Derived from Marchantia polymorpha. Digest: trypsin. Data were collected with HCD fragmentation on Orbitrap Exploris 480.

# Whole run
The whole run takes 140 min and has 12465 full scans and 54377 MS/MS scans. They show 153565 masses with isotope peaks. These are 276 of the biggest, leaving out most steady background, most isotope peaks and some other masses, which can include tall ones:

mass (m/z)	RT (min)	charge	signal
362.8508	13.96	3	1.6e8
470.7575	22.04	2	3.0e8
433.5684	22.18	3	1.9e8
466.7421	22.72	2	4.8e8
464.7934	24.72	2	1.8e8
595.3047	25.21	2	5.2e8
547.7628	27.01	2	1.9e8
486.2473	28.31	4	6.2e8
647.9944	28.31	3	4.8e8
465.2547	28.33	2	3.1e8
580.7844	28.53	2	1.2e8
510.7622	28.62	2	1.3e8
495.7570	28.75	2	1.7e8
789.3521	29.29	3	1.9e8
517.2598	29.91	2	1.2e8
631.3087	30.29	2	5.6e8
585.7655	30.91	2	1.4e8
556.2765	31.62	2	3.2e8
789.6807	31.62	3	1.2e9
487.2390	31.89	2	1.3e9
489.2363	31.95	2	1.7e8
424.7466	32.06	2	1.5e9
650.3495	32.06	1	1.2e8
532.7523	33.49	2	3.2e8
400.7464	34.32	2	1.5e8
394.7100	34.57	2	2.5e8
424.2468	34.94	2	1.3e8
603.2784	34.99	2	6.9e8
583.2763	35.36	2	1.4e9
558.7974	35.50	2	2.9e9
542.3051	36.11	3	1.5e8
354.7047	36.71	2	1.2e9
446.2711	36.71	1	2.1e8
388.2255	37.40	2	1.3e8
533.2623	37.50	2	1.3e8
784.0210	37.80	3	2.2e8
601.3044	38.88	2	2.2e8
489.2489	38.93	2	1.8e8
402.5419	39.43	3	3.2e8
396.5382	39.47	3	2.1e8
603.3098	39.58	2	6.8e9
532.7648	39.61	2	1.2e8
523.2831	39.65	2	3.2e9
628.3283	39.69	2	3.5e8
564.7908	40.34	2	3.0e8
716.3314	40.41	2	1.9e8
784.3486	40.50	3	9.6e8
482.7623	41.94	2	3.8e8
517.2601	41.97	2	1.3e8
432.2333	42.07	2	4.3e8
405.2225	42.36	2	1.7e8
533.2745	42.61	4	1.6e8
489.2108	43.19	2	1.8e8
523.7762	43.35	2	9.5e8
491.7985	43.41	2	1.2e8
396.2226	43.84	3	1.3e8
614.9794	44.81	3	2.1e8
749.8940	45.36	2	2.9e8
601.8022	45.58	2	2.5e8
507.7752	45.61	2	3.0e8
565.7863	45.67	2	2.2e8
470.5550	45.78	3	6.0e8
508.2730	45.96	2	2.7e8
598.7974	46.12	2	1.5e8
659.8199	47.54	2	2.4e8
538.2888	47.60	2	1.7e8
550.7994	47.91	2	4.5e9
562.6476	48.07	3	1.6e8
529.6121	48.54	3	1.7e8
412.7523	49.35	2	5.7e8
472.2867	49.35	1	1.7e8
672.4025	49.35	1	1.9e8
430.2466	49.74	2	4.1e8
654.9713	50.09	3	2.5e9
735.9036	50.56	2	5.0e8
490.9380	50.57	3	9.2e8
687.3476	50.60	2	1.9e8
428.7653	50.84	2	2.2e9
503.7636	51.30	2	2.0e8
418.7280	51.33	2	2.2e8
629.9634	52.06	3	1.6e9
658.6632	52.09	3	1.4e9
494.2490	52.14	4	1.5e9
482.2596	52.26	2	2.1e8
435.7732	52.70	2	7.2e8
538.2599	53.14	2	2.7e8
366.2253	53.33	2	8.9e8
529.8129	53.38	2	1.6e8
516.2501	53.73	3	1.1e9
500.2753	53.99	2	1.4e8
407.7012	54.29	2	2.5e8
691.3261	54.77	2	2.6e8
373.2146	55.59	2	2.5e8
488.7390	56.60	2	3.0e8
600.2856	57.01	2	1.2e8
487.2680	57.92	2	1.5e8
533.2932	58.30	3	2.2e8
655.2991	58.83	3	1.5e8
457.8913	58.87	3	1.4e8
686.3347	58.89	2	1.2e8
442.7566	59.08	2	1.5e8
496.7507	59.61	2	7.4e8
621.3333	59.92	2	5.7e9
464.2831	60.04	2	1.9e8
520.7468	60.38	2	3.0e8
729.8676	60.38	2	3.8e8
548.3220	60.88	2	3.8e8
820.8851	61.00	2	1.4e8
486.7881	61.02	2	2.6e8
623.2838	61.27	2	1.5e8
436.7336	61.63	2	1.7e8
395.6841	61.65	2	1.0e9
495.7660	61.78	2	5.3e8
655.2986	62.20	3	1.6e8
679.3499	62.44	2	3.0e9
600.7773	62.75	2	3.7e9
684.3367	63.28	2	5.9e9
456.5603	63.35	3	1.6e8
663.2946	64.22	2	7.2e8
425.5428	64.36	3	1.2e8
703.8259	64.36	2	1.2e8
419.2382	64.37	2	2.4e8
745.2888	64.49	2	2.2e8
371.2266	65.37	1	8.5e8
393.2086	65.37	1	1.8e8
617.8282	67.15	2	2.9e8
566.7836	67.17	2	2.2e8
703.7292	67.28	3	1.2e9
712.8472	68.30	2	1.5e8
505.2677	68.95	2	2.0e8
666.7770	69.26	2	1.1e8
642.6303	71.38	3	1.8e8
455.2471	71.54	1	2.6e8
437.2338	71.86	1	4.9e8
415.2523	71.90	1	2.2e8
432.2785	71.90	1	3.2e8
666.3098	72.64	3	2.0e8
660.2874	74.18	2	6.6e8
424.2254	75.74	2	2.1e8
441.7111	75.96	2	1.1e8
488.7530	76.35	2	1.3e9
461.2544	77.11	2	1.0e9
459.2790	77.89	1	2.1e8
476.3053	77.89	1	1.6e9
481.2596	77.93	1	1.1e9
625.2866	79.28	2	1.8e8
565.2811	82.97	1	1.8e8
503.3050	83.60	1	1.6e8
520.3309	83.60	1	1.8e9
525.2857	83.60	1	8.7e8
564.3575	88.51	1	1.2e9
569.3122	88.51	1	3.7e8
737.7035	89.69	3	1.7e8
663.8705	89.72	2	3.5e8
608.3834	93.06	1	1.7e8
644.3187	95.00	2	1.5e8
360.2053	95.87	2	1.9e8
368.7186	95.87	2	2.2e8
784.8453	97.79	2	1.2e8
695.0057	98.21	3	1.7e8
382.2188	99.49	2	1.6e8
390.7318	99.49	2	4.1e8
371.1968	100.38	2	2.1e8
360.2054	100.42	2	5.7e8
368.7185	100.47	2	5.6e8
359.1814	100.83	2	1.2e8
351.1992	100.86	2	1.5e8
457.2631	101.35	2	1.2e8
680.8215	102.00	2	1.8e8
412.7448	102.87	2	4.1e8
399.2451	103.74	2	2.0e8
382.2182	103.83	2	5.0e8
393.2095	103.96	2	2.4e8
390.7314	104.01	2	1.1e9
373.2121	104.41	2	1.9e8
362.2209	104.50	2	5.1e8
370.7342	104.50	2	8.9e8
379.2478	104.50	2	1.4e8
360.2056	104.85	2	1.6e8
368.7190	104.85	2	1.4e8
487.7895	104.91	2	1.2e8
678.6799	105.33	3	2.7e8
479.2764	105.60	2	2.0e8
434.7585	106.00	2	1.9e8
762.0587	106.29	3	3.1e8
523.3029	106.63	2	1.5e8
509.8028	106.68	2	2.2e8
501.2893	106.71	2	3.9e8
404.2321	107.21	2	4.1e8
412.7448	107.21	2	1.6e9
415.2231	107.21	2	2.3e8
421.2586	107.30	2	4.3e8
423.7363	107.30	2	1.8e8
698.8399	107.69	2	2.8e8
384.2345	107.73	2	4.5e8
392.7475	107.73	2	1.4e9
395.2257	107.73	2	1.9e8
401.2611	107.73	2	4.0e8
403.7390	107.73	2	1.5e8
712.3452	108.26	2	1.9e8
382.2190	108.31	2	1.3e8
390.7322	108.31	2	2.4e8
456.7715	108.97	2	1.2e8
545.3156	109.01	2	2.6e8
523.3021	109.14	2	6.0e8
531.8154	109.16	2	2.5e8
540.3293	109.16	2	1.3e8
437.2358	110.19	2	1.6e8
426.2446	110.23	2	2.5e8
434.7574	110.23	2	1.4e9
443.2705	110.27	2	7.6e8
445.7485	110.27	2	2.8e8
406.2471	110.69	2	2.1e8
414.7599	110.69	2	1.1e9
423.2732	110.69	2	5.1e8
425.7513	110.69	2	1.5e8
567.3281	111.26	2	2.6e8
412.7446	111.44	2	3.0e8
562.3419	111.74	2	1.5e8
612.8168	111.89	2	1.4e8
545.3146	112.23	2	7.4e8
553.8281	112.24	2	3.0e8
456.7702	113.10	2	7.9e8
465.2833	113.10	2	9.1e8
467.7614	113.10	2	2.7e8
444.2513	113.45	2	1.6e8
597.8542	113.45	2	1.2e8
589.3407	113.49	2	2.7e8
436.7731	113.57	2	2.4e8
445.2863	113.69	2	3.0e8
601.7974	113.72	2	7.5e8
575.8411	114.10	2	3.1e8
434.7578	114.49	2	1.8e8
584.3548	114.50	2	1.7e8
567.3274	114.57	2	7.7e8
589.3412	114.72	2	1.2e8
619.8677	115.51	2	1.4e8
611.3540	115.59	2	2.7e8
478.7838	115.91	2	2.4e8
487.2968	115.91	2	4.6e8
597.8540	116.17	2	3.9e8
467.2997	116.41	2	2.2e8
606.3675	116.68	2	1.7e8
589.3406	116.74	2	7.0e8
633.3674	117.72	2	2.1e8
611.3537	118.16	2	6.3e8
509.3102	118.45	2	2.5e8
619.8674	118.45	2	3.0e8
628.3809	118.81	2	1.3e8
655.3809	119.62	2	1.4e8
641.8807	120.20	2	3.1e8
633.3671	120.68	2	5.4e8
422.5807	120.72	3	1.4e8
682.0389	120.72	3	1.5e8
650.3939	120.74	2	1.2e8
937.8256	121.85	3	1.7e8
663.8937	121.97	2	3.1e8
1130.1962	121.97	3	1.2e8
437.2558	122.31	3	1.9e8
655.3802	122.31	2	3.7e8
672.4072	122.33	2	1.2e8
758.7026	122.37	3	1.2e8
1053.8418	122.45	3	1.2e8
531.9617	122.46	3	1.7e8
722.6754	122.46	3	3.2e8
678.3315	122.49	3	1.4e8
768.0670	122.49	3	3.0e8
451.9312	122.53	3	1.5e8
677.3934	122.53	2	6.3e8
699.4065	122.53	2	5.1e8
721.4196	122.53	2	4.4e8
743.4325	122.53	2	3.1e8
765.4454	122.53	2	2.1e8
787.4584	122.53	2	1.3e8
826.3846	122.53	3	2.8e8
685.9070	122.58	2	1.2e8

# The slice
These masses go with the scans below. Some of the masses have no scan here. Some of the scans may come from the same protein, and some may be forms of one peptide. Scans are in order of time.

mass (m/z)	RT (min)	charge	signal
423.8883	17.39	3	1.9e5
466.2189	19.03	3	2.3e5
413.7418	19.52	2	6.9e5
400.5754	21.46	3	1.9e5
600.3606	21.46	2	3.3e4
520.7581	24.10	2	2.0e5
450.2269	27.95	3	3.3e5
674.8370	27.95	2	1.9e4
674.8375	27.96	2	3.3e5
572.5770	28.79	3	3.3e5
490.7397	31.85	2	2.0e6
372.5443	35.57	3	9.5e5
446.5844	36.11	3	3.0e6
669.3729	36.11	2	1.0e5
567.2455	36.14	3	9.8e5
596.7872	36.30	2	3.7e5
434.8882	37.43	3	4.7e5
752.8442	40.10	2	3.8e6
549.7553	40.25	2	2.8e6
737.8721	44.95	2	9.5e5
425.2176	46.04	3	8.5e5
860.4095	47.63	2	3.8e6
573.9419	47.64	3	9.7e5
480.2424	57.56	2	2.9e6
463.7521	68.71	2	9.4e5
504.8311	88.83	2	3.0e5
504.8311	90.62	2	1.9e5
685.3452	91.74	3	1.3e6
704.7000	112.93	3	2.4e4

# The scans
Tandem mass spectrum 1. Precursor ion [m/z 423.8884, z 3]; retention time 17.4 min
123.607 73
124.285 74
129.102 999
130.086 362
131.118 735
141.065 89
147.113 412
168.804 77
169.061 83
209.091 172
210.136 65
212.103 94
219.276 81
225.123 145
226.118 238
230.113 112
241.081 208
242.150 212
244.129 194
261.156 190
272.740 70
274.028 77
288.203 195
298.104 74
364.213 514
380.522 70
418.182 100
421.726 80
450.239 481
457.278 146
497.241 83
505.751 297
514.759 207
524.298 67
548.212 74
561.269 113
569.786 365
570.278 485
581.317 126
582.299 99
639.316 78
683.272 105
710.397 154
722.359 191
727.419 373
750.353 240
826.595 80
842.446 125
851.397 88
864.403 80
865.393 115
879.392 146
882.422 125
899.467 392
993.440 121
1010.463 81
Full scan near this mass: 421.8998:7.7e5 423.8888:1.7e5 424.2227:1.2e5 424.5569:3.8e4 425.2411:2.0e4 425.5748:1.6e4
Identified fragments: none
Peptide: unknown

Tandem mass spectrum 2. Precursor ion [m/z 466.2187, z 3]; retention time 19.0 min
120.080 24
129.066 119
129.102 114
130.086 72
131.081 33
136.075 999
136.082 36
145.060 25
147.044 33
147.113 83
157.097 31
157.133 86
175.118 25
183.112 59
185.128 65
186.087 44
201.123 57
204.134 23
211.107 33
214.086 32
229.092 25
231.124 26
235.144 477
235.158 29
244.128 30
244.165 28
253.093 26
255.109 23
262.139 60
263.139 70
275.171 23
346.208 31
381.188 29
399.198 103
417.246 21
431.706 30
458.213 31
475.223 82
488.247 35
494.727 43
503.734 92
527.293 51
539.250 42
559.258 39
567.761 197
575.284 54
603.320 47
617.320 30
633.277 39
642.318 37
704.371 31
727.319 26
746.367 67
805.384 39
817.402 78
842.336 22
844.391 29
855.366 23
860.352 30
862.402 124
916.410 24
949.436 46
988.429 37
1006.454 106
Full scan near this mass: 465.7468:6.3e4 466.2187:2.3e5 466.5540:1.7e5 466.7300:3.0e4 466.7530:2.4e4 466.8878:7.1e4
Identified fragments: 147.11 -> y1 +K | 262.14 -> y2 +D | 399.20 -> y3 +H | 527.29 -> y4 +K | 642.32 -> y5 +D | 805.38 -> y6 +Y | 862.40 -> y7 +G | 431.71 -> y7^2 | 949.44 -> y8 +S | 475.22 -> y8^2 | 1006.45 -> y9 +G | 503.73 -> y9^2 | 539.25 -> y10^2 +A | 567.76 -> y11^2 +G | 263.14 -> b2 +YV | 129.10 -> y1-18 | 130.09 -> y1-17 | 244.13 -> y2-18 | 381.19 -> y3-18 | 844.39 -> y7-18 | 494.73 -> y9-18^2 | 559.26 -> b11-18^2 | 235.14 -> a2 | 129.07 -> int GA | 145.06 -> int GS | 157.10 -> int VG | 186.09 -> int GAG | 253.09 -> int HD | 136.08 -> imm. Y
Peptide: YVGAGSGYDKHDK (prob. 99%)
Protein: Uncharacterized protein (AXG93_203s1140, A0A176VIS7)

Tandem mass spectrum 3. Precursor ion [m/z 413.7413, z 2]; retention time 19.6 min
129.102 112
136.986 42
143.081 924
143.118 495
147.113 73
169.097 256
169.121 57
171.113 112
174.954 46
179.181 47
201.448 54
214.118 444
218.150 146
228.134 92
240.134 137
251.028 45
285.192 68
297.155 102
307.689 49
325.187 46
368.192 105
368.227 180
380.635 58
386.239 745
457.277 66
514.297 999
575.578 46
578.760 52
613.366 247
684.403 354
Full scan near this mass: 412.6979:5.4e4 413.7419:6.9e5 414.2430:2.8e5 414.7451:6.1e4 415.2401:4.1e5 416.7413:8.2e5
Identified fragments: 147.11 -> y1 +K | 218.15 -> y2 +A | 386.24 -> y4 +PA | 457.28 -> y5 +A | 514.30 -> y6 +G | 613.37 -> y7 +V | 684.40 -> y8 +A | 143.08 -> b2 +AA | 214.12 -> b3 +A | 129.10 -> y1-18 | 368.23 -> y4-18 | 143.12 -> int AV-28 | 169.10 -> int AP | 171.11 -> int AV | 228.13 -> int AVG | 240.13 -> int APA | 297.16 -> int GAPA | 325.19 -> int VGAP
Peptide: AAAVGAPAAK (prob. 99%)
Protein: HECT-type E3 ubiquitin transferase (AXG93_3911s1340, A0A176W4J0)

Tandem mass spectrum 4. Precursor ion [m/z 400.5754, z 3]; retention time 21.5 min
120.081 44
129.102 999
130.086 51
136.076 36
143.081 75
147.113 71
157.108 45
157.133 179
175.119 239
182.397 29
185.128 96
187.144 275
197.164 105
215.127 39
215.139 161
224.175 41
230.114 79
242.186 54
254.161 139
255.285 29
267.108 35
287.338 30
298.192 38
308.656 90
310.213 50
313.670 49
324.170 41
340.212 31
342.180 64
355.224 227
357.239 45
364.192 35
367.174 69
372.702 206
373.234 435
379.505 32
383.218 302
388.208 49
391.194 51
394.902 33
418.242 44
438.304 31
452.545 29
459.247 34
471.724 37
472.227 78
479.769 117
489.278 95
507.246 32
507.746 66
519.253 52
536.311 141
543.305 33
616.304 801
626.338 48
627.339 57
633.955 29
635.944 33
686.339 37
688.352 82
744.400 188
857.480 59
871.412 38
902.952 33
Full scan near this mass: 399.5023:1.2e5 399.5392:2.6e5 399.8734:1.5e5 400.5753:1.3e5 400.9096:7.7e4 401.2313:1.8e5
Identified fragments: 175.12 -> y1 +R | 391.19 -> y3 +TD | 519.25 -> y4 +Q | 616.30 -> y5 +P | 308.66 -> y5^2 | 744.40 -> y6 +K | 372.70 -> y6^2 | 857.48 -> y7 +I | 479.77 -> y8^2 +T | 536.31 -> y9^2 +I | 242.19 -> b2 +KI | 157.11 -> y1-18 | 364.19 -> y6-17^2 | 224.18 -> b2-18 | 438.30 -> b4-18 | 394.90 -> p-17^3
Peptide: KITIKPQTDR (prob. 99%)
Protein: Adenosylhomocysteinase (AXG93_4360s1170, A0A176W2L4)

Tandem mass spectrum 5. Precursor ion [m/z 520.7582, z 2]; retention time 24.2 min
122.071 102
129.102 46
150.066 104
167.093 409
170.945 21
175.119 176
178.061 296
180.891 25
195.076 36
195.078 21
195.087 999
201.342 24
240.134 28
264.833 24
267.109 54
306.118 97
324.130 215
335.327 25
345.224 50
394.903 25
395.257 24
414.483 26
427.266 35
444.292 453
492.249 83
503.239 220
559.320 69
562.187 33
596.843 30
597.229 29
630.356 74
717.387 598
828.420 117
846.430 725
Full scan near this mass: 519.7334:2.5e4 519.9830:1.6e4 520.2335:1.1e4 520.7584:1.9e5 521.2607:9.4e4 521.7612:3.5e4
Identified fragments: 175.12 -> y1 +R | 345.22 -> y3 +GI | 444.29 -> y4 +V | 559.32 -> y5 +D | 630.36 -> y6 +A | 717.39 -> y7 +S | 846.43 -> y8 +E | 492.25 -> y9^2 +H | 195.09 -> b2 +GH | 324.13 -> b3 +E | 597.23 -> b6 +SAD | 427.27 -> y4-17 | 828.42 -> y8-18 | 306.12 -> b3-18 | 167.09 -> a2 | 267.11 -> int HE
Peptide: GHESADVGIR (prob. 99%)
Protein: HECT-type E3 ubiquitin transferase (AXG93_3911s1340, A0A176W4J0)

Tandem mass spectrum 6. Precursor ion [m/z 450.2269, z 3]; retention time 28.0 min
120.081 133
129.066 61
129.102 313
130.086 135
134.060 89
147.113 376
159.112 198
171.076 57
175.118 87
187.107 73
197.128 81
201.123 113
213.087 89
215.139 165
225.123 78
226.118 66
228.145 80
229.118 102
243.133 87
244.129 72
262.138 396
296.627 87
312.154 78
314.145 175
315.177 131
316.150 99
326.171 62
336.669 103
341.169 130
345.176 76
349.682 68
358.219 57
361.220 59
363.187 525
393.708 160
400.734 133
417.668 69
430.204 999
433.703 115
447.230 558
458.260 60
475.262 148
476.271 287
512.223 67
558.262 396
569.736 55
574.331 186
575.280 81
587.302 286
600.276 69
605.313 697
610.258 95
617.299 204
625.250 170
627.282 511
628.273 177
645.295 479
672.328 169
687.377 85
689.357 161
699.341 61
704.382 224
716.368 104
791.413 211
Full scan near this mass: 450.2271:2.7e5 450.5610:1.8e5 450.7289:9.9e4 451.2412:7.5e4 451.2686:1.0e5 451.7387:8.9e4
Identified fragments: 147.11 -> y1 +K | 262.14 -> y2 +D | 363.19 -> y3 +T | 476.27 -> y4 +L | 605.31 -> y5 +E | 704.38 -> y6 +V | 791.41 -> y7 +S | 228.15 -> b2 +RA | 315.18 -> b3 +S | 430.20 -> b4 +D | 558.26 -> b5 +Q | 645.30 -> b6 +S | 129.10 -> y1-18 | 130.09 -> y1-17 | 244.13 -> y2-18 | 345.18 -> y3-18 | 458.26 -> y4-18 | 587.30 -> y5-18 | 627.28 -> b6-18 | 628.27 -> b6-17 | 314.15 -> b6-18^2 | 617.30 -> a6 | 159.11 -> int SV-28 | 187.11 -> int SV | 197.13 -> int LT-18 | 201.12 -> int VE-28 | 215.14 -> int LT | 225.12 -> int EL-18 | 229.12 -> int VE | 243.13 -> int EL | 316.15 -> int SVE
Peptide: RASDQSVELTDK (prob. 99%)
Protein: Mitochondrial Rho GTPase (AXG93_4530s1130, A0A176VVL6)

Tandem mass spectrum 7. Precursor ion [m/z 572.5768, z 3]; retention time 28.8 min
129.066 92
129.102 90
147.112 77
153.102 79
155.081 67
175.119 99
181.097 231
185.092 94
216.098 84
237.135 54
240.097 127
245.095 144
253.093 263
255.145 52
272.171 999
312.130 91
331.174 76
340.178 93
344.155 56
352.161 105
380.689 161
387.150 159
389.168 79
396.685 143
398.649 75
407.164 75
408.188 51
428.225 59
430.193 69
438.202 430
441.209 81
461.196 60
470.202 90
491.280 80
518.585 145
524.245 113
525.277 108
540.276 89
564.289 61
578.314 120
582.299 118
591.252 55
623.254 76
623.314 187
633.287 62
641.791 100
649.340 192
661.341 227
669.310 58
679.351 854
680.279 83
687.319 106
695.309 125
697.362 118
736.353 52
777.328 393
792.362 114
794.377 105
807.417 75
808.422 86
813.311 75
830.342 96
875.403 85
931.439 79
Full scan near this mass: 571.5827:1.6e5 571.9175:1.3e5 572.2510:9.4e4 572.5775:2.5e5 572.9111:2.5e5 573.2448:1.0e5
Identified fragments: 175.12 -> y1 +R | 272.17 -> y2 +P | 623.25 -> y5 +PSS(+79.97) | 312.13 -> y5^2 | 680.28 -> y6 +G | 777.33 -> y7 +P | 389.17 -> y7^2 | 245.10 -> b2 +M(+15.99)P | 687.32 -> b6 | 470.20 -> b8^2 +HD | 255.15 -> y2-17 | 428.23 -> y4-98 | 525.28 -> y5-98 | 582.30 -> y6-98 | 679.35 -> y7-98 | 340.18 -> y7-98^2 | 794.38 -> y8-98 | 931.44 -> y9-98 | 181.10 -> b2-64 | 524.25 -> b5-64 | 623.31 -> b6-64 | 875.40 -> b8-64 | 461.20 -> b8-18^2 | 155.08 -> int PG | 185.09 -> int PS | 216.10 -> int SQ | 237.14 -> int VH | 253.09 -> int HD | 344.16 -> int SQQ | 352.16 -> int VHD | 407.16 -> int HDPG | 441.21 -> int PSQQ | 540.28 -> int PSQQV
Peptide: M(+15.99)PSQQVHDPGPSS(+79.97)PR (prob. 95%)
Protein: Uncharacterized protein (AXG93_1847s1050, A0A176VFG5)

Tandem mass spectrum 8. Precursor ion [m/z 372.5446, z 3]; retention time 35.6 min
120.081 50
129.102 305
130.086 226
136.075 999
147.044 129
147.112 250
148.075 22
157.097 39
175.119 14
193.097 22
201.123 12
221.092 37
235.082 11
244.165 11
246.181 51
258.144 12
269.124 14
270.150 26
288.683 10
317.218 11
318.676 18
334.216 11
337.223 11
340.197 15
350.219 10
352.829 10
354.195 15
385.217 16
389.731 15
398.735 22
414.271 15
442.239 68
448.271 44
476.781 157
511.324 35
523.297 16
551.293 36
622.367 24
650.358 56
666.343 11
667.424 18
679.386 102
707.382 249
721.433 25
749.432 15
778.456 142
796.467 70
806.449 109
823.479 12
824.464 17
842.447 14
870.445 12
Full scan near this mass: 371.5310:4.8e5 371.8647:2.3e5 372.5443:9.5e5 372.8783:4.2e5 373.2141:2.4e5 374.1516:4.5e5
Identified fragments: 147.11 -> y1 +K | 246.18 -> y2 +V | 317.22 -> y3 +A | 414.27 -> y4 +P | 511.32 -> y5 +P | 667.42 -> y6 +R | 334.22 -> y6^2 | 796.47 -> y7 +E | 398.74 -> y7^2 | 448.27 -> y8^2 +V | 476.78 -> y9^2 +G | 221.09 -> b2 +YG | 870.45 -> b8 | 129.10 -> y1-18 | 130.09 -> y1-17 | 778.46 -> y7-18 | 389.73 -> y7-18^2 | 193.10 -> a2 | 842.45 -> a8 | 157.10 -> int GV | 385.22 -> int VER | 442.24 -> int GVER | 136.08 -> imm. Y
Peptide: YGVERPPAVK (prob. 99%)
Protein: Uncharacterized protein (AXG93_203s1140, A0A176VIS7)

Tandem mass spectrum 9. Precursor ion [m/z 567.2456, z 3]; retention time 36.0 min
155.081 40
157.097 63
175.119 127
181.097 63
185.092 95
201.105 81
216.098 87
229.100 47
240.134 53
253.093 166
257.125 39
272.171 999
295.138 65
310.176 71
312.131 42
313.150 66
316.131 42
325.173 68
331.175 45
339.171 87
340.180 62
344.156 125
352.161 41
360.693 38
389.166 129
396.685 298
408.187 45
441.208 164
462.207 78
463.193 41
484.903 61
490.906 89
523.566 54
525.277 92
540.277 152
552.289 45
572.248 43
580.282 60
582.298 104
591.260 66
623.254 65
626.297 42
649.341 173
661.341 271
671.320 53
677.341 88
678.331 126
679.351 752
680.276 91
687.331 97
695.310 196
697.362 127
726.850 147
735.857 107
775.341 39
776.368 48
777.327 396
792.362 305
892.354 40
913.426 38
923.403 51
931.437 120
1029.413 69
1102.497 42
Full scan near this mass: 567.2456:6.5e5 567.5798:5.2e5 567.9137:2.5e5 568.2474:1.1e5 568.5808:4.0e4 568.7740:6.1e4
Against scan 7, this peptide measures about 15.99 Da lighter. Recurring here: that scan's y1, y2, y5, y5^2, y6, y7 and y7^2. Moved by the same mass, divided by the ion's charge: that scan's b2 to 229.10, b6 to 671.32, b8^2 to 462.21.
Identified fragments: 175.12 -> y1 +R | 272.17 -> y2 +P | 623.25 -> y5 +PSS(+79.97) | 312.13 -> y5^2 | 680.28 -> y6 +G | 777.33 -> y7 +P | 389.17 -> y7^2 | 892.35 -> y8 +D | 1029.41 -> y9 +H | 523.57 -> y14^3 | 229.10 -> b2 +MP | 316.13 -> b3 +S | 572.25 -> b5 +QQ | 671.32 -> b6 +V | 923.40 -> b8 +HD | 462.21 -> b8^2 | 525.28 -> y5-98 | 582.30 -> y6-98 | 679.35 -> y7-98 | 340.18 -> y7-98^2 | 931.44 -> y9-98 | 687.33 -> y13-98^2 | 735.86 -> y14-98^2 | 201.11 -> a2 | 155.08 -> int PG | 157.10 -> int PS-28 | 185.09 -> int PS | 216.10 -> int SQ | 253.09 -> int HD | 257.13 -> int QQ | 295.14 -> int PSQ-18 | 313.15 -> int PSQ | 344.16 -> int SQQ | 352.16 -> int VHD | 441.21 -> int PSQQ | 540.28 -> int PSQQV
Peptide: MPSQQVHDPGPSS(+79.97)PR (prob. 90%); else MPSQQVHDPGPS(+79.97)SPR (prob. 5%)
Protein: Uncharacterized protein (AXG93_1847s1050, A0A176VFG5)

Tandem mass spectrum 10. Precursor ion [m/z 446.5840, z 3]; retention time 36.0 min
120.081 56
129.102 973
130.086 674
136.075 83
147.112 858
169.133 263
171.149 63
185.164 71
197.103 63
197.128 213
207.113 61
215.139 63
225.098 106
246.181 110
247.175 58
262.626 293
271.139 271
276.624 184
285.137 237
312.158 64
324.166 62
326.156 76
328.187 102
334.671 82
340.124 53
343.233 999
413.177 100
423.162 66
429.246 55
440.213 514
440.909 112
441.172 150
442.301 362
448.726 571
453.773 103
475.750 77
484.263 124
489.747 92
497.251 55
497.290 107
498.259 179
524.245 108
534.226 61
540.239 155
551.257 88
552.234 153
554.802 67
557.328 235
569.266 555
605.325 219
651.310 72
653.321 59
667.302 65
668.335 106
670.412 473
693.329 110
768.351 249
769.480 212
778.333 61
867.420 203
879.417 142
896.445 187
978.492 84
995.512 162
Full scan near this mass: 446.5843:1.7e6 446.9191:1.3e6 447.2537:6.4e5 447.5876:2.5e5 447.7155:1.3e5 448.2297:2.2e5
Identified fragments: 147.11 -> y1 +K | 246.18 -> y2 +V | 343.23 -> y3 +P | 442.30 -> y4 +V | 557.33 -> y5 +D | 670.41 -> y6 +I | 769.48 -> y7 +V | 453.77 -> y8^2 +H | 497.29 -> y9^2 +S | 554.80 -> y10^2 +D | 605.33 -> y11^2 +T | 569.27 -> b5 | 285.14 -> b5^2 | 668.34 -> b6 +V | 334.67 -> b6^2 | 896.45 -> b8 +ID | 448.73 -> b8^2 | 995.51 -> b9 +V | 498.26 -> b9^2 | 129.10 -> y1-18 | 130.09 -> y1-17 | 551.26 -> b5-18 | 552.23 -> b5-17 | 276.62 -> b5-17^2 | 651.31 -> b6-17 | 326.16 -> b6-17^2 | 879.42 -> b8-17 | 440.21 -> b8-17^2 | 978.49 -> b9-17 | 489.75 -> b9-17^2 | 440.91 -> p-17^3 | 169.13 -> int VP-28 | 197.10 -> int SH-28 | 197.13 -> int VP | 225.10 -> int SH | 324.17 -> int SHV | 328.19 -> int VID | 340.12 -> int DSH | 441.17 -> int TDSH
Peptide: KTDSHVIDVPVK (prob. 99%)
Protein: Uncharacterized protein (AXG93_1847s1050, A0A176VFG5)

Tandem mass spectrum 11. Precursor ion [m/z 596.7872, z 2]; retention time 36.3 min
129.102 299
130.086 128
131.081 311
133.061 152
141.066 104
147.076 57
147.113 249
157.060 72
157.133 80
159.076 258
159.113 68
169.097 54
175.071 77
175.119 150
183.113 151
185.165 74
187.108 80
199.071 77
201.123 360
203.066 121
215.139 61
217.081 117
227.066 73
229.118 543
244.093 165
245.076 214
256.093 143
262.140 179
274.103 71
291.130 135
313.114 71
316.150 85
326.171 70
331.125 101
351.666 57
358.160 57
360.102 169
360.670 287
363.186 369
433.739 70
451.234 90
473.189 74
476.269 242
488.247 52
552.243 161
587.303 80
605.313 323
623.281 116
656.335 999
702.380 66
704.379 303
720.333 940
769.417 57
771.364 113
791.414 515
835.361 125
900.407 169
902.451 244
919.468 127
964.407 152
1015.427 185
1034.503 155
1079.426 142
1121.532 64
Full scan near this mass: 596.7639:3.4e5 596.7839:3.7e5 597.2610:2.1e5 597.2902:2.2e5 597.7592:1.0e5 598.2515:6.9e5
Relative to scan 6, this peptide measures about 156.10 Da lighter. The peaks in common include that scan's y1, y2, y3, y4, y5, y6 and y7. Shifted by that mass: scan 6's b3 to 159.08 (b2 here), b4 to 274.10 (b3 here).
Identified fragments: 147.11 -> y1 +K | 262.14 -> y2 +D | 363.19 -> y3 +T | 476.27 -> y4 +L | 605.31 -> y5 +E | 704.38 -> y6 +V | 791.41 -> y7 +S | 919.47 -> y8 +Q | 1034.50 -> y9 +D | 1121.53 -> y10 +S | 159.08 -> b2 +AS | 274.10 -> b3 +D | 129.10 -> y1-18 | 130.09 -> y1-17 | 587.30 -> y5-18 | 902.45 -> y8-17 | 451.23 -> y8-18^2 | 141.07 -> b2-18 | 256.09 -> b3-18 | 131.08 -> a2 | 313.11 -> int SDQ-18 | 316.15 -> int SVE | 331.13 -> int SDQ
Peptide: ASDQSVELTDK (prob. 99%)
Protein: Mitochondrial Rho GTPase (AXG93_4530s1130, A0A176VVL6)

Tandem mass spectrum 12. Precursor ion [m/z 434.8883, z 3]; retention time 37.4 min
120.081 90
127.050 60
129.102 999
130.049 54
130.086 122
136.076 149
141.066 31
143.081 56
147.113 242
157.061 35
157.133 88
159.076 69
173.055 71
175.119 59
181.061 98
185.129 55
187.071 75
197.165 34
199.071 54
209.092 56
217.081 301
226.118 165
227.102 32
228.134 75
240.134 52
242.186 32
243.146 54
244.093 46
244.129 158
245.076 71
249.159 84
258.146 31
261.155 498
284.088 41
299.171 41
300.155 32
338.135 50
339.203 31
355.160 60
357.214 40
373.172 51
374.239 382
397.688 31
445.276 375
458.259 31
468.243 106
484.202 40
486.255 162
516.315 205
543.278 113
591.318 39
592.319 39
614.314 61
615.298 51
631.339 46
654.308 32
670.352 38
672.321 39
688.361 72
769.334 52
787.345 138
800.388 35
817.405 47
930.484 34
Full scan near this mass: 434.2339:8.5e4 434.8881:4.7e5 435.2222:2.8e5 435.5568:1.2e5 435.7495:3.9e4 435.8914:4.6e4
Identified fragments: 147.11 -> y1 +K | 261.16 -> y2 +N | 374.24 -> y3 +L | 445.28 -> y4 +A | 516.32 -> y5 +A | 631.34 -> y6 +D | 688.36 -> y7 +G | 817.41 -> y8 +E | 930.48 -> y9 +L | 245.08 -> b2 +DE | 373.17 -> b3 +K | 486.26 -> b4 +L | 615.30 -> b5 +E | 672.32 -> b6 +G | 787.35 -> b7 +D | 129.10 -> y1-18 | 130.09 -> y1-17 | 243.15 -> y2-18 | 244.13 -> y2-17 | 357.21 -> y3-17 | 614.31 -> y6-17 | 670.35 -> y7-18 | 355.16 -> b3-18 | 468.24 -> b4-18 | 654.31 -> b6-18 | 769.33 -> b7-18 | 217.08 -> a2 | 458.26 -> a4 | 143.08 -> int AA | 157.13 -> int AL-28 | 159.08 -> int EG-28 | 173.06 -> int GD | 185.13 -> int AL | 187.07 -> int EG | 228.13 -> int LN | 240.13 -> int EK-18 | 242.19 -> int KL | 244.09 -> int GDA | 258.15 -> int EK | 299.17 -> int ALN | 300.16 -> int LEG
Peptide: DEKLEGDAALNK (prob. 99%)
Protein: Uncharacterized protein (AXG93_3017s1510, A0A176WGM4)

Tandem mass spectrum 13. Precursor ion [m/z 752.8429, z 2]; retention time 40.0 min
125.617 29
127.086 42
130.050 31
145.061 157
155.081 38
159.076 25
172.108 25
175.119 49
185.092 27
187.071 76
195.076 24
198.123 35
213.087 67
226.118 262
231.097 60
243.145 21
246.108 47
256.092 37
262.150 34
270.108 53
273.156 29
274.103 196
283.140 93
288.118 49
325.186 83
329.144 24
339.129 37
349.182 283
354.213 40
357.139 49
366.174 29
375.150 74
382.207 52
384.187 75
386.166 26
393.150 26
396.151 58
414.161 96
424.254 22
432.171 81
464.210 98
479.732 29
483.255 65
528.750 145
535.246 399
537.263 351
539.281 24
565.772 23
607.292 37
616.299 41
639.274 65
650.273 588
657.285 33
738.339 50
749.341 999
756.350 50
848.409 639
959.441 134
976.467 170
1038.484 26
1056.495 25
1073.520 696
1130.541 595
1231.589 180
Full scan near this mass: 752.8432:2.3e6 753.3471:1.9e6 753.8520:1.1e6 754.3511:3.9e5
Identified fragments: 175.12 -> y1 +R | 262.15 -> y2 +S | 349.18 -> y3 +S | 464.21 -> y4 +D | 535.25 -> y5 +A | 650.27 -> y6 +D | 749.34 -> y7 +V | 848.41 -> y8 +V | 976.47 -> y9 +Q | 1073.52 -> y10 +P | 537.26 -> y10^2 | 1130.54 -> y11 +G | 565.77 -> y11^2 | 1231.59 -> y12 +T | 616.30 -> y12^2 | 145.06 -> b2 +SG | 274.10 -> b3 +E | 375.15 -> b4 +T | 432.17 -> b5 +G | 657.29 -> b7 +PQ | 756.35 -> b8 +V | 959.44 -> y9-17 | 479.73 -> y9-18^2 | 1056.50 -> y10-17 | 528.75 -> y10-17^2 | 607.29 -> y12-18^2 | 256.09 -> b3-18 | 357.14 -> b4-18 | 414.16 -> b5-18 | 639.27 -> b7-18 | 738.34 -> b8-18 | 246.11 -> a3 | 127.09 -> int GP-28 | 155.08 -> int GP | 159.08 -> int TG | 187.07 -> int GE | 198.12 -> int PQ-28 | 213.09 -> int ET-18 | 226.12 -> int PQ | 231.10 -> int ET | 270.11 -> int GET-18 | 283.14 -> int GPQ | 288.12 -> int GET | 325.19 -> int PQV | 382.21 -> int GPQV | 384.19 -> int TGPQ | 424.25 -> int PQVV | 539.28 -> int PQVVD
Peptide: SGETGPQVVDADSSR (prob. 99%)
Protein: Uncharacterized protein (AXG93_1847s1050, A0A176VFG5)

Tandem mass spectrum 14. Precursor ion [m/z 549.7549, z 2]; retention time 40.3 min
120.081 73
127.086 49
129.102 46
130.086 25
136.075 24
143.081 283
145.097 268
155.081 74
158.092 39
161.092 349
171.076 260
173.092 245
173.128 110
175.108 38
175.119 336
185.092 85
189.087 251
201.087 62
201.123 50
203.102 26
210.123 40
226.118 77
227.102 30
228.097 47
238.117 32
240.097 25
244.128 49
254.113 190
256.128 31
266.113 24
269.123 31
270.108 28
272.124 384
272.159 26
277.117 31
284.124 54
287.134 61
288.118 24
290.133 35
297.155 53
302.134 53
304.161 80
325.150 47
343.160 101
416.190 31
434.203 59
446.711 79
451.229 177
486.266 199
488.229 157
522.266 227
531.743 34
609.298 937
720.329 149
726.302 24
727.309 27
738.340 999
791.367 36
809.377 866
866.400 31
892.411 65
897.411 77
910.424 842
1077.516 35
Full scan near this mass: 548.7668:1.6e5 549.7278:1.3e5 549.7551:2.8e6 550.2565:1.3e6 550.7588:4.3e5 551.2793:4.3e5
Identified fragments: 175.12 -> y1 +R | 304.16 -> y2 +E | 451.23 -> y3 +F | 522.27 -> y4 +A | 609.30 -> y5 +S | 738.34 -> y6 +E | 809.38 -> y7 +A | 910.42 -> y8 +T | 189.09 -> b2 +ST | 290.13 -> b3 +T | 158.09 -> y1-17 | 287.13 -> y2-17 | 434.20 -> y3-17 | 720.33 -> y6-18 | 791.37 -> y7-18 | 892.41 -> y8-18 | 446.71 -> y8-18^2 | 171.08 -> b2-18 | 272.12 -> b3-18 | 343.16 -> b4-18 | 161.09 -> a2 | 145.10 -> int TA-28 | 155.08 -> int TA-18 | 173.09 -> int TA | 175.11 -> int TT-28 | 185.09 -> int TT-18 | 201.09 -> int AE | 203.10 -> int TT | 270.11 -> int AES-18 | 277.12 -> int FE | 284.12 -> int TAE-18 | 288.12 -> int AES | 302.13 -> int TAE | 120.08 -> imm. F
Peptide: STTAESAFER (prob. 99%)
Protein: Coatomer subunit epsilon (Mp_1g28220, A0AAF6AV57)

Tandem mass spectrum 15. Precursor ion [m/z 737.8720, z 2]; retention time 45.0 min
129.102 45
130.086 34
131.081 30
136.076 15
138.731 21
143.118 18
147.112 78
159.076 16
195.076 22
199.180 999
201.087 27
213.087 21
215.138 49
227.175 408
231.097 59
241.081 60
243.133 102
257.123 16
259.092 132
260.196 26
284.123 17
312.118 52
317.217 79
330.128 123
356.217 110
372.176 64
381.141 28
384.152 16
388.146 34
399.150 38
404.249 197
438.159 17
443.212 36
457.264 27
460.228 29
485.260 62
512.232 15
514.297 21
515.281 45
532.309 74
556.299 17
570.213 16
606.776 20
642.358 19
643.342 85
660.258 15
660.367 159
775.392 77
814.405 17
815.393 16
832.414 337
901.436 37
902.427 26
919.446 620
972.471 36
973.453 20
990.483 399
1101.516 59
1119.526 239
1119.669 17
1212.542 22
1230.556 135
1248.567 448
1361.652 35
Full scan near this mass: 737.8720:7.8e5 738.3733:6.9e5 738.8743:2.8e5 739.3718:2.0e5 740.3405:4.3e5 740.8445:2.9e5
Identified fragments: 147.11 -> y1 +K | 260.20 -> y2 +L | 317.22 -> y3 +G | 404.25 -> y4 +S | 532.31 -> y5 +Q | 660.37 -> y6 +Q | 775.39 -> y7 +D | 832.41 -> y8 +G | 919.45 -> y9 +S | 460.23 -> y9^2 | 990.48 -> y10 +A | 1119.53 -> y11 +E | 1248.57 -> y12 +E | 1361.65 -> y13 +I | 227.18 -> b2 +LI | 356.22 -> b3 +E | 485.26 -> b4 +E | 556.30 -> b5 +A | 129.10 -> y1-18 | 130.09 -> y1-17 | 514.30 -> y5-18 | 515.28 -> y5-17 | 642.36 -> y6-18 | 814.41 -> y8-18 | 901.44 -> y9-18 | 902.43 -> y9-17 | 972.47 -> y10-18 | 973.45 -> y10-17 | 1101.52 -> y11-18 | 1230.56 -> y12-18 | 199.18 -> a2 | 457.26 -> a4 | 131.08 -> int AS-28 | 159.08 -> int AS | 201.09 -> int EA | 215.14 -> int IE-28 | 231.10 -> int EE-28 | 241.08 -> int EE-18 | 243.13 -> int IE | 257.12 -> int QQ | 259.09 -> int EE | 312.12 -> int EEA-18 | 330.13 -> int EEA | 372.18 -> int IEE | 388.15 -> int SGDQ | 443.21 -> int IEEA
Peptide: LIEEASGDQQSGLK (prob. 99%)
Protein: Uncharacterized protein (AXG93_3017s1510, A0A176WGM4)

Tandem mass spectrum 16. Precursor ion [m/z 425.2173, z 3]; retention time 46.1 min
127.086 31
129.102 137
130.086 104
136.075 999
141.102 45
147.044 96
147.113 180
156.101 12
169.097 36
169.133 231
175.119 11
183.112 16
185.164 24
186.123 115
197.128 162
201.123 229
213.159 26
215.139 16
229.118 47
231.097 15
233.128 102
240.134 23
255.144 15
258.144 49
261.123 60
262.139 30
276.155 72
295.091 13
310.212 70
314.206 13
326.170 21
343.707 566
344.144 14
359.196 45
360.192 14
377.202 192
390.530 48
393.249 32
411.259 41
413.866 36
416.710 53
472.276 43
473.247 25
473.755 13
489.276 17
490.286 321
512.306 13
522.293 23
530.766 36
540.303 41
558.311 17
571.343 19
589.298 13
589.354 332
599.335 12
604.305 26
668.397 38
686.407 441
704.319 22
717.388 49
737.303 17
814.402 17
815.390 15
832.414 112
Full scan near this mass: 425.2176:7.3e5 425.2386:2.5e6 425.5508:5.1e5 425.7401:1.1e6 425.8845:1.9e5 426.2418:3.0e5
Identified fragments: 147.11 -> y1 +K | 276.16 -> y2 +E | 489.28 -> y4 +RG | 604.31 -> y5 +D | 717.39 -> y6 +L | 359.20 -> y6^2 | 832.41 -> y7 +D | 416.71 -> y7^2 | 530.77 -> y9^2 +DI | 129.10 -> y1-18 | 130.09 -> y1-17 | 258.14 -> y2-18 | 814.40 -> y7-18 | 815.39 -> y7-17 | 186.12 -> a2
Peptide: NVDIDLDRGEK (prob. 99%)
Protein: Uncharacterized protein (AXG93_1847s1050, A0A176VFG5)
Likely interfering peptide: YPVLTEK, 2+, precursor 425.24. Ions: 261.12 -> b2 | 360.19 -> b3 | 377.20 -> y3 | 490.29 -> y4 | 589.35 -> y5 | 686.41 -> y6

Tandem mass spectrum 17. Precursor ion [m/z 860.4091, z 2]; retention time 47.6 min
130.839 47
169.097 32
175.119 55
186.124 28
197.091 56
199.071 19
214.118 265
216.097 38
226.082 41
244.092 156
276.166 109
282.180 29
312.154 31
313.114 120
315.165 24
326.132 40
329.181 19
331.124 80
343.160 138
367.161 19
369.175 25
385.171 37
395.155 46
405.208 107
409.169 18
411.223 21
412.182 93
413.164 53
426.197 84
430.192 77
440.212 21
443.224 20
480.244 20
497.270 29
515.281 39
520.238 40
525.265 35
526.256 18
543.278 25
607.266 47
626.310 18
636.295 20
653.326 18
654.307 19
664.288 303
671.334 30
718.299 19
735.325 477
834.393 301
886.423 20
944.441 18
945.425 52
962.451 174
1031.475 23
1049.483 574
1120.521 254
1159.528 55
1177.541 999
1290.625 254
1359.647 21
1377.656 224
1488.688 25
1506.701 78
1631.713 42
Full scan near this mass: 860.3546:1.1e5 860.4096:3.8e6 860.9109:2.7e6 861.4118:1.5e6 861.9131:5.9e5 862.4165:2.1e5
Identified fragments: 175.12 -> y1 +R | 276.17 -> y2 +T | 405.21 -> y3 +E | 520.24 -> y4 +D | 607.27 -> y5 +S | 664.29 -> y6 +G | 735.33 -> y7 +A | 834.39 -> y8 +V | 962.45 -> y9 +Q | 1049.48 -> y10 +S | 1120.52 -> y11 +A | 1177.54 -> y12 +G | 1290.63 -> y13 +L | 1377.66 -> y14 +S | 1506.70 -> y15 +E | 214.12 -> b2 +VN | 343.16 -> b3 +E | 430.19 -> b4 +S | 543.28 -> b5 +L | 671.33 -> b7 +GA | 886.42 -> b9 +SQ | 718.30 -> y7-17 | 944.44 -> y9-18 | 945.43 -> y9-17 | 1031.48 -> y10-18 | 1159.53 -> y12-18 | 1359.65 -> y14-18 | 1488.69 -> y15-18 | 197.09 -> b2-17 | 326.13 -> b3-17 | 412.18 -> b4-18 | 413.16 -> b4-17 | 525.27 -> b5-18 | 653.33 -> b7-18 | 654.31 -> b7-17 | 186.12 -> a2 | 315.17 -> a3 | 515.28 -> a5 | 216.10 -> int SQ | 226.08 -> int NE-18 | 244.09 -> int NE | 313.11 -> int NES-18 | 329.18 -> int SLGA | 331.12 -> int NES
Peptide: VNESLGASQVAGSDETR (prob. 99%)
Protein: Uncharacterized protein (AXG93_1847s1050, A0A176VFG5)

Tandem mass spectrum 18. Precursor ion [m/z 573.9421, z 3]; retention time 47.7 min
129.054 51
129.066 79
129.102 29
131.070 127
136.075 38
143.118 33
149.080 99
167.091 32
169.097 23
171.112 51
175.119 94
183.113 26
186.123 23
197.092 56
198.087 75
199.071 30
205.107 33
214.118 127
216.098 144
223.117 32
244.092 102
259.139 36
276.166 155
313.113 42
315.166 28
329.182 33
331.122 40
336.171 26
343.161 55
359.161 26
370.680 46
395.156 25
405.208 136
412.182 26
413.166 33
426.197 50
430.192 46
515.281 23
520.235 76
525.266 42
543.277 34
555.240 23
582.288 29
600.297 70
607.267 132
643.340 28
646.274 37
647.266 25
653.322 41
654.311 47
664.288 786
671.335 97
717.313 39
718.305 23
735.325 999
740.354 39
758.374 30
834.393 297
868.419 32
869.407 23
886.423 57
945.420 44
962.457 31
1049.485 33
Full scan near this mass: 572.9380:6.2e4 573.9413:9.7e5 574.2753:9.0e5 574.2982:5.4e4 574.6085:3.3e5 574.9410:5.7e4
Same neutral mass as scan 17, in a different charge state and at about the same time. Shared peaks include scan 17's y3, y4, y5, y6, y7, y8, y9 and y10.
Identified fragments: 175.12 -> y1 +R | 276.17 -> y2 +T | 405.21 -> y3 +E | 520.24 -> y4 +D | 607.27 -> y5 +S | 664.29 -> y6 +G | 735.33 -> y7 +A | 834.39 -> y8 +V | 962.46 -> y9 +Q | 1049.49 -> y10 +S | 214.12 -> b2 +VN | 343.16 -> b3 +E | 430.19 -> b4 +S | 543.28 -> b5 +L | 600.30 -> b6 +G | 671.34 -> b7 +A | 886.42 -> b9 +SQ | 259.14 -> y2-17 | 646.27 -> y6-18 | 647.27 -> y6-17 | 717.31 -> y7-18 | 718.31 -> y7-17 | 359.16 -> y7-18^2 | 945.42 -> y9-17 | 197.09 -> b2-17 | 412.18 -> b4-18 | 413.17 -> b4-17 | 525.27 -> b5-18 | 582.29 -> b6-18 | 653.32 -> b7-18 | 654.31 -> b7-17 | 740.35 -> b8-18 | 868.42 -> b9-18 | 186.12 -> a2 | 315.17 -> a3 | 515.28 -> a5 | 643.34 -> a7 | 129.07 -> int GA | 143.12 -> int LG-28 | 171.11 -> int LG | 198.09 -> int SQ-18 | 216.10 -> int SQ | 244.09 -> int NE | 313.11 -> int NES-18 | 329.18 -> int SLGA | 331.12 -> int NES
Peptide: VNESLGASQVAGSDETR (prob. 99%)
Protein: Uncharacterized protein (AXG93_1847s1050, A0A176VFG5)

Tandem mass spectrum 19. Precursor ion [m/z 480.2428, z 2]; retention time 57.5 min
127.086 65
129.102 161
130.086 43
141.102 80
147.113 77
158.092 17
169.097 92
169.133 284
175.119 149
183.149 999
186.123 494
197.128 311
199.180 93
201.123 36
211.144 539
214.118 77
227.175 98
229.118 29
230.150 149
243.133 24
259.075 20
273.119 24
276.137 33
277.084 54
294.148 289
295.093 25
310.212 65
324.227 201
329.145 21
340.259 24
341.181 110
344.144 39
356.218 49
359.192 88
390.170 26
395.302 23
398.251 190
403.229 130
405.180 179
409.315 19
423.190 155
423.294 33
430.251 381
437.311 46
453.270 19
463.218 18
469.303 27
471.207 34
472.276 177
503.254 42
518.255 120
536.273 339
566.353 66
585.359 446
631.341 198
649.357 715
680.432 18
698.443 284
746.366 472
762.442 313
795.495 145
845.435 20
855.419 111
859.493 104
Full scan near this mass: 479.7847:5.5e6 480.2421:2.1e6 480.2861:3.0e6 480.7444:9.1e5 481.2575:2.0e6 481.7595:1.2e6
Against scan 16, the neutral mass is about 314.16 Da lighter. Shifted by that mass: that scan's y4 to 175.12 (y1 here), y6 to 403.23 (y3 here), y7 to 518.26 (y4 here).
Identified fragments: 175.12 -> y1 +R | 403.23 -> y3 +LD | 518.26 -> y4 +D | 631.34 -> y5 +I | 746.37 -> y6 +D | 845.44 -> y7 +V | 214.12 -> b2 +NV | 329.15 -> b3 +D | 158.09 -> y1-17 | 273.12 -> y2-17 | 186.12 -> a2
Peptide: NVDIDLDR (prob. 99%)
Protein: Uncharacterized protein (AXG93_1847s1050, A0A176VFG5)
Likely interfering peptide: VPIIIEM(+15.99)K, 2+, precursor 479.79. Ions: 147.11 -> y1 | 197.13 -> b2 | 294.15 -> y2 | 310.21 -> b3 | 423.19 -> y3 | 423.29 -> b4 | 536.27 -> y4 | 649.36 -> y5 | 762.44 -> y6 | 859.49 -> y7

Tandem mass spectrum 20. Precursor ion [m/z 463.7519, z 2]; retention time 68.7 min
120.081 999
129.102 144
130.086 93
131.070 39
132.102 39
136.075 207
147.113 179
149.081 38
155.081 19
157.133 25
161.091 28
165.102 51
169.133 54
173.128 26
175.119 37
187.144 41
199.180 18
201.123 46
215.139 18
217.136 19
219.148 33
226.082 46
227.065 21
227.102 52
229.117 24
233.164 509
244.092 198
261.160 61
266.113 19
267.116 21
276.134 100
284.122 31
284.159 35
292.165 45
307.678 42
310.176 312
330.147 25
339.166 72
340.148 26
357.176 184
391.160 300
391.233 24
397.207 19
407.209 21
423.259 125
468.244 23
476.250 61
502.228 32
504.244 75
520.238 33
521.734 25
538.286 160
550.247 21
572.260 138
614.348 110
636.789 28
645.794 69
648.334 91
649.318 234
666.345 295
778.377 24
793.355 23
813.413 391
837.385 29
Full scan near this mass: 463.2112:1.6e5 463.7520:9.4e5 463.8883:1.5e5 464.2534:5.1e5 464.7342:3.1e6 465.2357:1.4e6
Identified fragments: 147.11 -> y1 +K | 310.18 -> y2 +Y | 423.26 -> y3 +I | 538.29 -> y4 +D | 666.35 -> y5 +Q | 813.41 -> y6 +F | 407.21 -> y6^2 | 261.16 -> b2 +LF | 504.24 -> b4 +QD | 129.10 -> y1-18 | 130.09 -> y1-17 | 292.17 -> y2-18 | 648.33 -> y5-18 | 649.32 -> y5-17 | 233.16 -> a2 | 476.25 -> a4 | 201.12 -> int DI-28 | 229.12 -> int DI | 244.09 -> int QD | 276.13 -> int FQ | 357.18 -> int QDI | 391.16 -> int FQD | 520.24 -> int QDIY | 120.08 -> imm. F | 136.08 -> imm. Y
Peptide: LFQDIYK (prob. 99%)
Protein: Uncharacterized protein (AXG93_3017s1510, A0A176WGM4)

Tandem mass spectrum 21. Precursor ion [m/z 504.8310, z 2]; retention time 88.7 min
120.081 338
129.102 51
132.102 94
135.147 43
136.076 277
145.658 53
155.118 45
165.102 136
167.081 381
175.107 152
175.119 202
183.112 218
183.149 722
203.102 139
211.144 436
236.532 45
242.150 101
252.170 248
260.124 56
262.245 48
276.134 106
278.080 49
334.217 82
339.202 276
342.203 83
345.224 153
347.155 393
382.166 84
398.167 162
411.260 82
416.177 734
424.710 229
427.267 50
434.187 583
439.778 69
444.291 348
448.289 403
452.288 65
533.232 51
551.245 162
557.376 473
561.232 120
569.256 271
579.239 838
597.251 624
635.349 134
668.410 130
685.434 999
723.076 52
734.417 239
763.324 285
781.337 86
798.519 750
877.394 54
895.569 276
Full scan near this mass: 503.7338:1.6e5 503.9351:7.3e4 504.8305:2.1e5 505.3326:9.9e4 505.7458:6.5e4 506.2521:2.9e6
Identified fragments: 175.12 -> y1 +R | 345.22 -> y3 +GL | 444.29 -> y4 +V | 557.38 -> y5 +I | 685.43 -> y6 +Q | 798.52 -> y7 +L | 895.57 -> y8 +P | 448.29 -> y8^2 | 211.14 -> b2 +LP | 452.29 -> b4 +LQ | 427.27 -> y4-17 | 668.41 -> y6-17 | 439.78 -> y8-17^2 | 183.15 -> a2 | 339.20 -> int PLQ
Peptide: LPLQIVGLR (prob. 99%)
Protein: non-specific serine/threonine protein kinase (Mp_1g27720, A0AAF6AUY6)

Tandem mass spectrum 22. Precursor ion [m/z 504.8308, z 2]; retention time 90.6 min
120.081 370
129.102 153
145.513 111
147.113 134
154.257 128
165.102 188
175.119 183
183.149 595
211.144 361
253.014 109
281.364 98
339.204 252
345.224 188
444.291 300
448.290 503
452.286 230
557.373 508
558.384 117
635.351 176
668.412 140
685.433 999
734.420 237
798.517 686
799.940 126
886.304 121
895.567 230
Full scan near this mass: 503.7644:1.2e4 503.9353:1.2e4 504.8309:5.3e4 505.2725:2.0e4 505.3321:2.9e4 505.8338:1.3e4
Same precursor as scan 21, but 2 min later. Recurring here: scan 21's y1, y3, y4, y5, y6, y7, y8 and y8^2.
Identified fragments: 175.12 -> y1 +R | 345.22 -> y3 +GL | 444.29 -> y4 +V | 557.37 -> y5 +I | 685.43 -> y6 +Q | 798.52 -> y7 +L | 895.57 -> y8 +P | 448.29 -> y8^2 | 211.14 -> b2 +LP | 452.29 -> b4 +LQ | 668.41 -> y6-17 | 183.15 -> a2 | 339.20 -> int PLQ
Peptide: LPLQIVGLR (prob. 99%)
Protein: non-specific serine/threonine protein kinase (Mp_1g27720, A0AAF6AUY6)

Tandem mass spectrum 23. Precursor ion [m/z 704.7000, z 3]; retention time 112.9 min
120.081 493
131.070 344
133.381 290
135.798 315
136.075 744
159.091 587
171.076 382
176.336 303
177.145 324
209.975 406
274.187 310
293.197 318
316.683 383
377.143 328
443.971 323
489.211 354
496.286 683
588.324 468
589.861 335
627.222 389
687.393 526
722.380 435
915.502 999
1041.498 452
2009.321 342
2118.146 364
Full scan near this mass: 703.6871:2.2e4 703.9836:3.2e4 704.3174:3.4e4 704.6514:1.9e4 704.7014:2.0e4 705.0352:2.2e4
Identified fragments: 274.19 -> y2 +VR | 588.32 -> y4 +QW | 687.39 -> y5 +V | 915.50 -> y7 +DI | 496.29 -> b4 | 722.38 -> b6 +PE | 1041.50 -> b9 +FGD | 377.14 -> int FGDG | 120.08 -> imm. F | 159.09 -> imm. W
Peptide: RPIEPEFGDGVDIVQWVR (prob. 90%)
Protein: non-specific serine/threonine protein kinase (Mp_1g27720, A0AAF6AUY6)

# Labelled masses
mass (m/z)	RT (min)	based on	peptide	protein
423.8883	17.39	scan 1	unknown	-
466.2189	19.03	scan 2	YVGAGSGYDKHDK	Uncharacterized protein (A0A176VIS7)
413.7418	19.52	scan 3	AAAVGAPAAK	HECT-type E3 ubiquitin transferase (A0A176W4J0)
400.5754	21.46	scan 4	KITIKPQTDR	Adenosylhomocysteinase (A0A176W2L4)
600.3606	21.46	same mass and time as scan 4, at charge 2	KITIKPQTDR	Adenosylhomocysteinase (A0A176W2L4)
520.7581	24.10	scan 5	GHESADVGIR	HECT-type E3 ubiquitin transferase (A0A176W4J0)
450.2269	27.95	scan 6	RASDQSVELTDK	Mitochondrial Rho GTPase (A0A176VVL6)
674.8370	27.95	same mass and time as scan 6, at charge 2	RASDQSVELTDK	Mitochondrial Rho GTPase (A0A176VVL6)
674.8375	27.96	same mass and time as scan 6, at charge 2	RASDQSVELTDK	Mitochondrial Rho GTPase (A0A176VVL6)
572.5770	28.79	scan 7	M(+15.99)PSQQVHDPGPSS(+79.97)PR	Uncharacterized protein (A0A176VFG5)
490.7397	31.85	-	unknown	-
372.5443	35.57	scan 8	YGVERPPAVK	Uncharacterized protein (A0A176VIS7)
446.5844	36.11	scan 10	KTDSHVIDVPVK	Uncharacterized protein (A0A176VFG5)
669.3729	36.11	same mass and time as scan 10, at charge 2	KTDSHVIDVPVK	Uncharacterized protein (A0A176VFG5)
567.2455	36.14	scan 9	MPSQQVHDPGPSS(+79.97)PR (site uncertain)	Uncharacterized protein (A0A176VFG5)
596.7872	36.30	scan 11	ASDQSVELTDK	Mitochondrial Rho GTPase (A0A176VVL6)
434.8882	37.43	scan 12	DEKLEGDAALNK	Uncharacterized protein (A0A176WGM4)
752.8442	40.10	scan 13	SGETGPQVVDADSSR	Uncharacterized protein (A0A176VFG5)
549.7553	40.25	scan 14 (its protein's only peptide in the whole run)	STTAESAFER	Coatomer subunit epsilon (A0AAF6AV57) (rests on one peptide)
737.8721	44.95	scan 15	LIEEASGDQQSGLK	Uncharacterized protein (A0A176WGM4)
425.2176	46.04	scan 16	NVDIDLDRGEK	Uncharacterized protein (A0A176VFG5)
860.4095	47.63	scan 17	VNESLGASQVAGSDETR	Uncharacterized protein (A0A176VFG5)
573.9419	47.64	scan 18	VNESLGASQVAGSDETR	Uncharacterized protein (A0A176VFG5)
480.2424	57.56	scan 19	NVDIDLDR	Uncharacterized protein (A0A176VFG5)
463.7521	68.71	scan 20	LFQDIYK	Uncharacterized protein (A0A176WGM4)
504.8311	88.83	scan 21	LPLQIVGLR	non-specific serine/threonine protein kinase (A0AAF6AUY6)
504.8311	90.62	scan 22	LPLQIVGLR	non-specific serine/threonine protein kinase (A0AAF6AUY6)
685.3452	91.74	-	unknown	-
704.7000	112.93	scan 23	RPIEPEFGDGVDIVQWVR	non-specific serine/threonine protein kinase (A0AAF6AUY6)

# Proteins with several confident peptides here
- Scans 2 and 8: 2 peptides of Uncharacterized protein (AXG93_203s1140, A0A176VIS7). These scans cover residues 150-162 and 211-220 of its 315 residues.
- Scans 3 and 5: 2 peptides of HECT-type E3 ubiquitin transferase (AXG93_3911s1340, A0A176W4J0). These scans cover residues 546-555 and 1089-1098 of its 1980 residues.
- Scans 6 and 11: 2 peptides of Mitochondrial Rho GTPase (AXG93_4530s1130, A0A176VVL6). These scans cover residues 296-307 of its 637 residues.
- Scans 7, 9, 10, 13, 16, 17, 18 and 19: 6 peptides of Uncharacterized protein (AXG93_1847s1050, A0A176VFG5). These scans cover residues 55-80, 84-115 and 160-171 of its 433 residues.
- Scans 12, 15 and 20: 3 peptides of Uncharacterized protein (AXG93_3017s1510, A0A176WGM4). These scans cover residues 117-130 and 311-329 of its 378 residues.
- Scans 21, 22 and 23: 2 peptides of non-specific serine/threonine protein kinase (Mp_1g27720, A0AAF6AUY6). These scans cover residues 202-210 and 952-969 of its 1055 residues.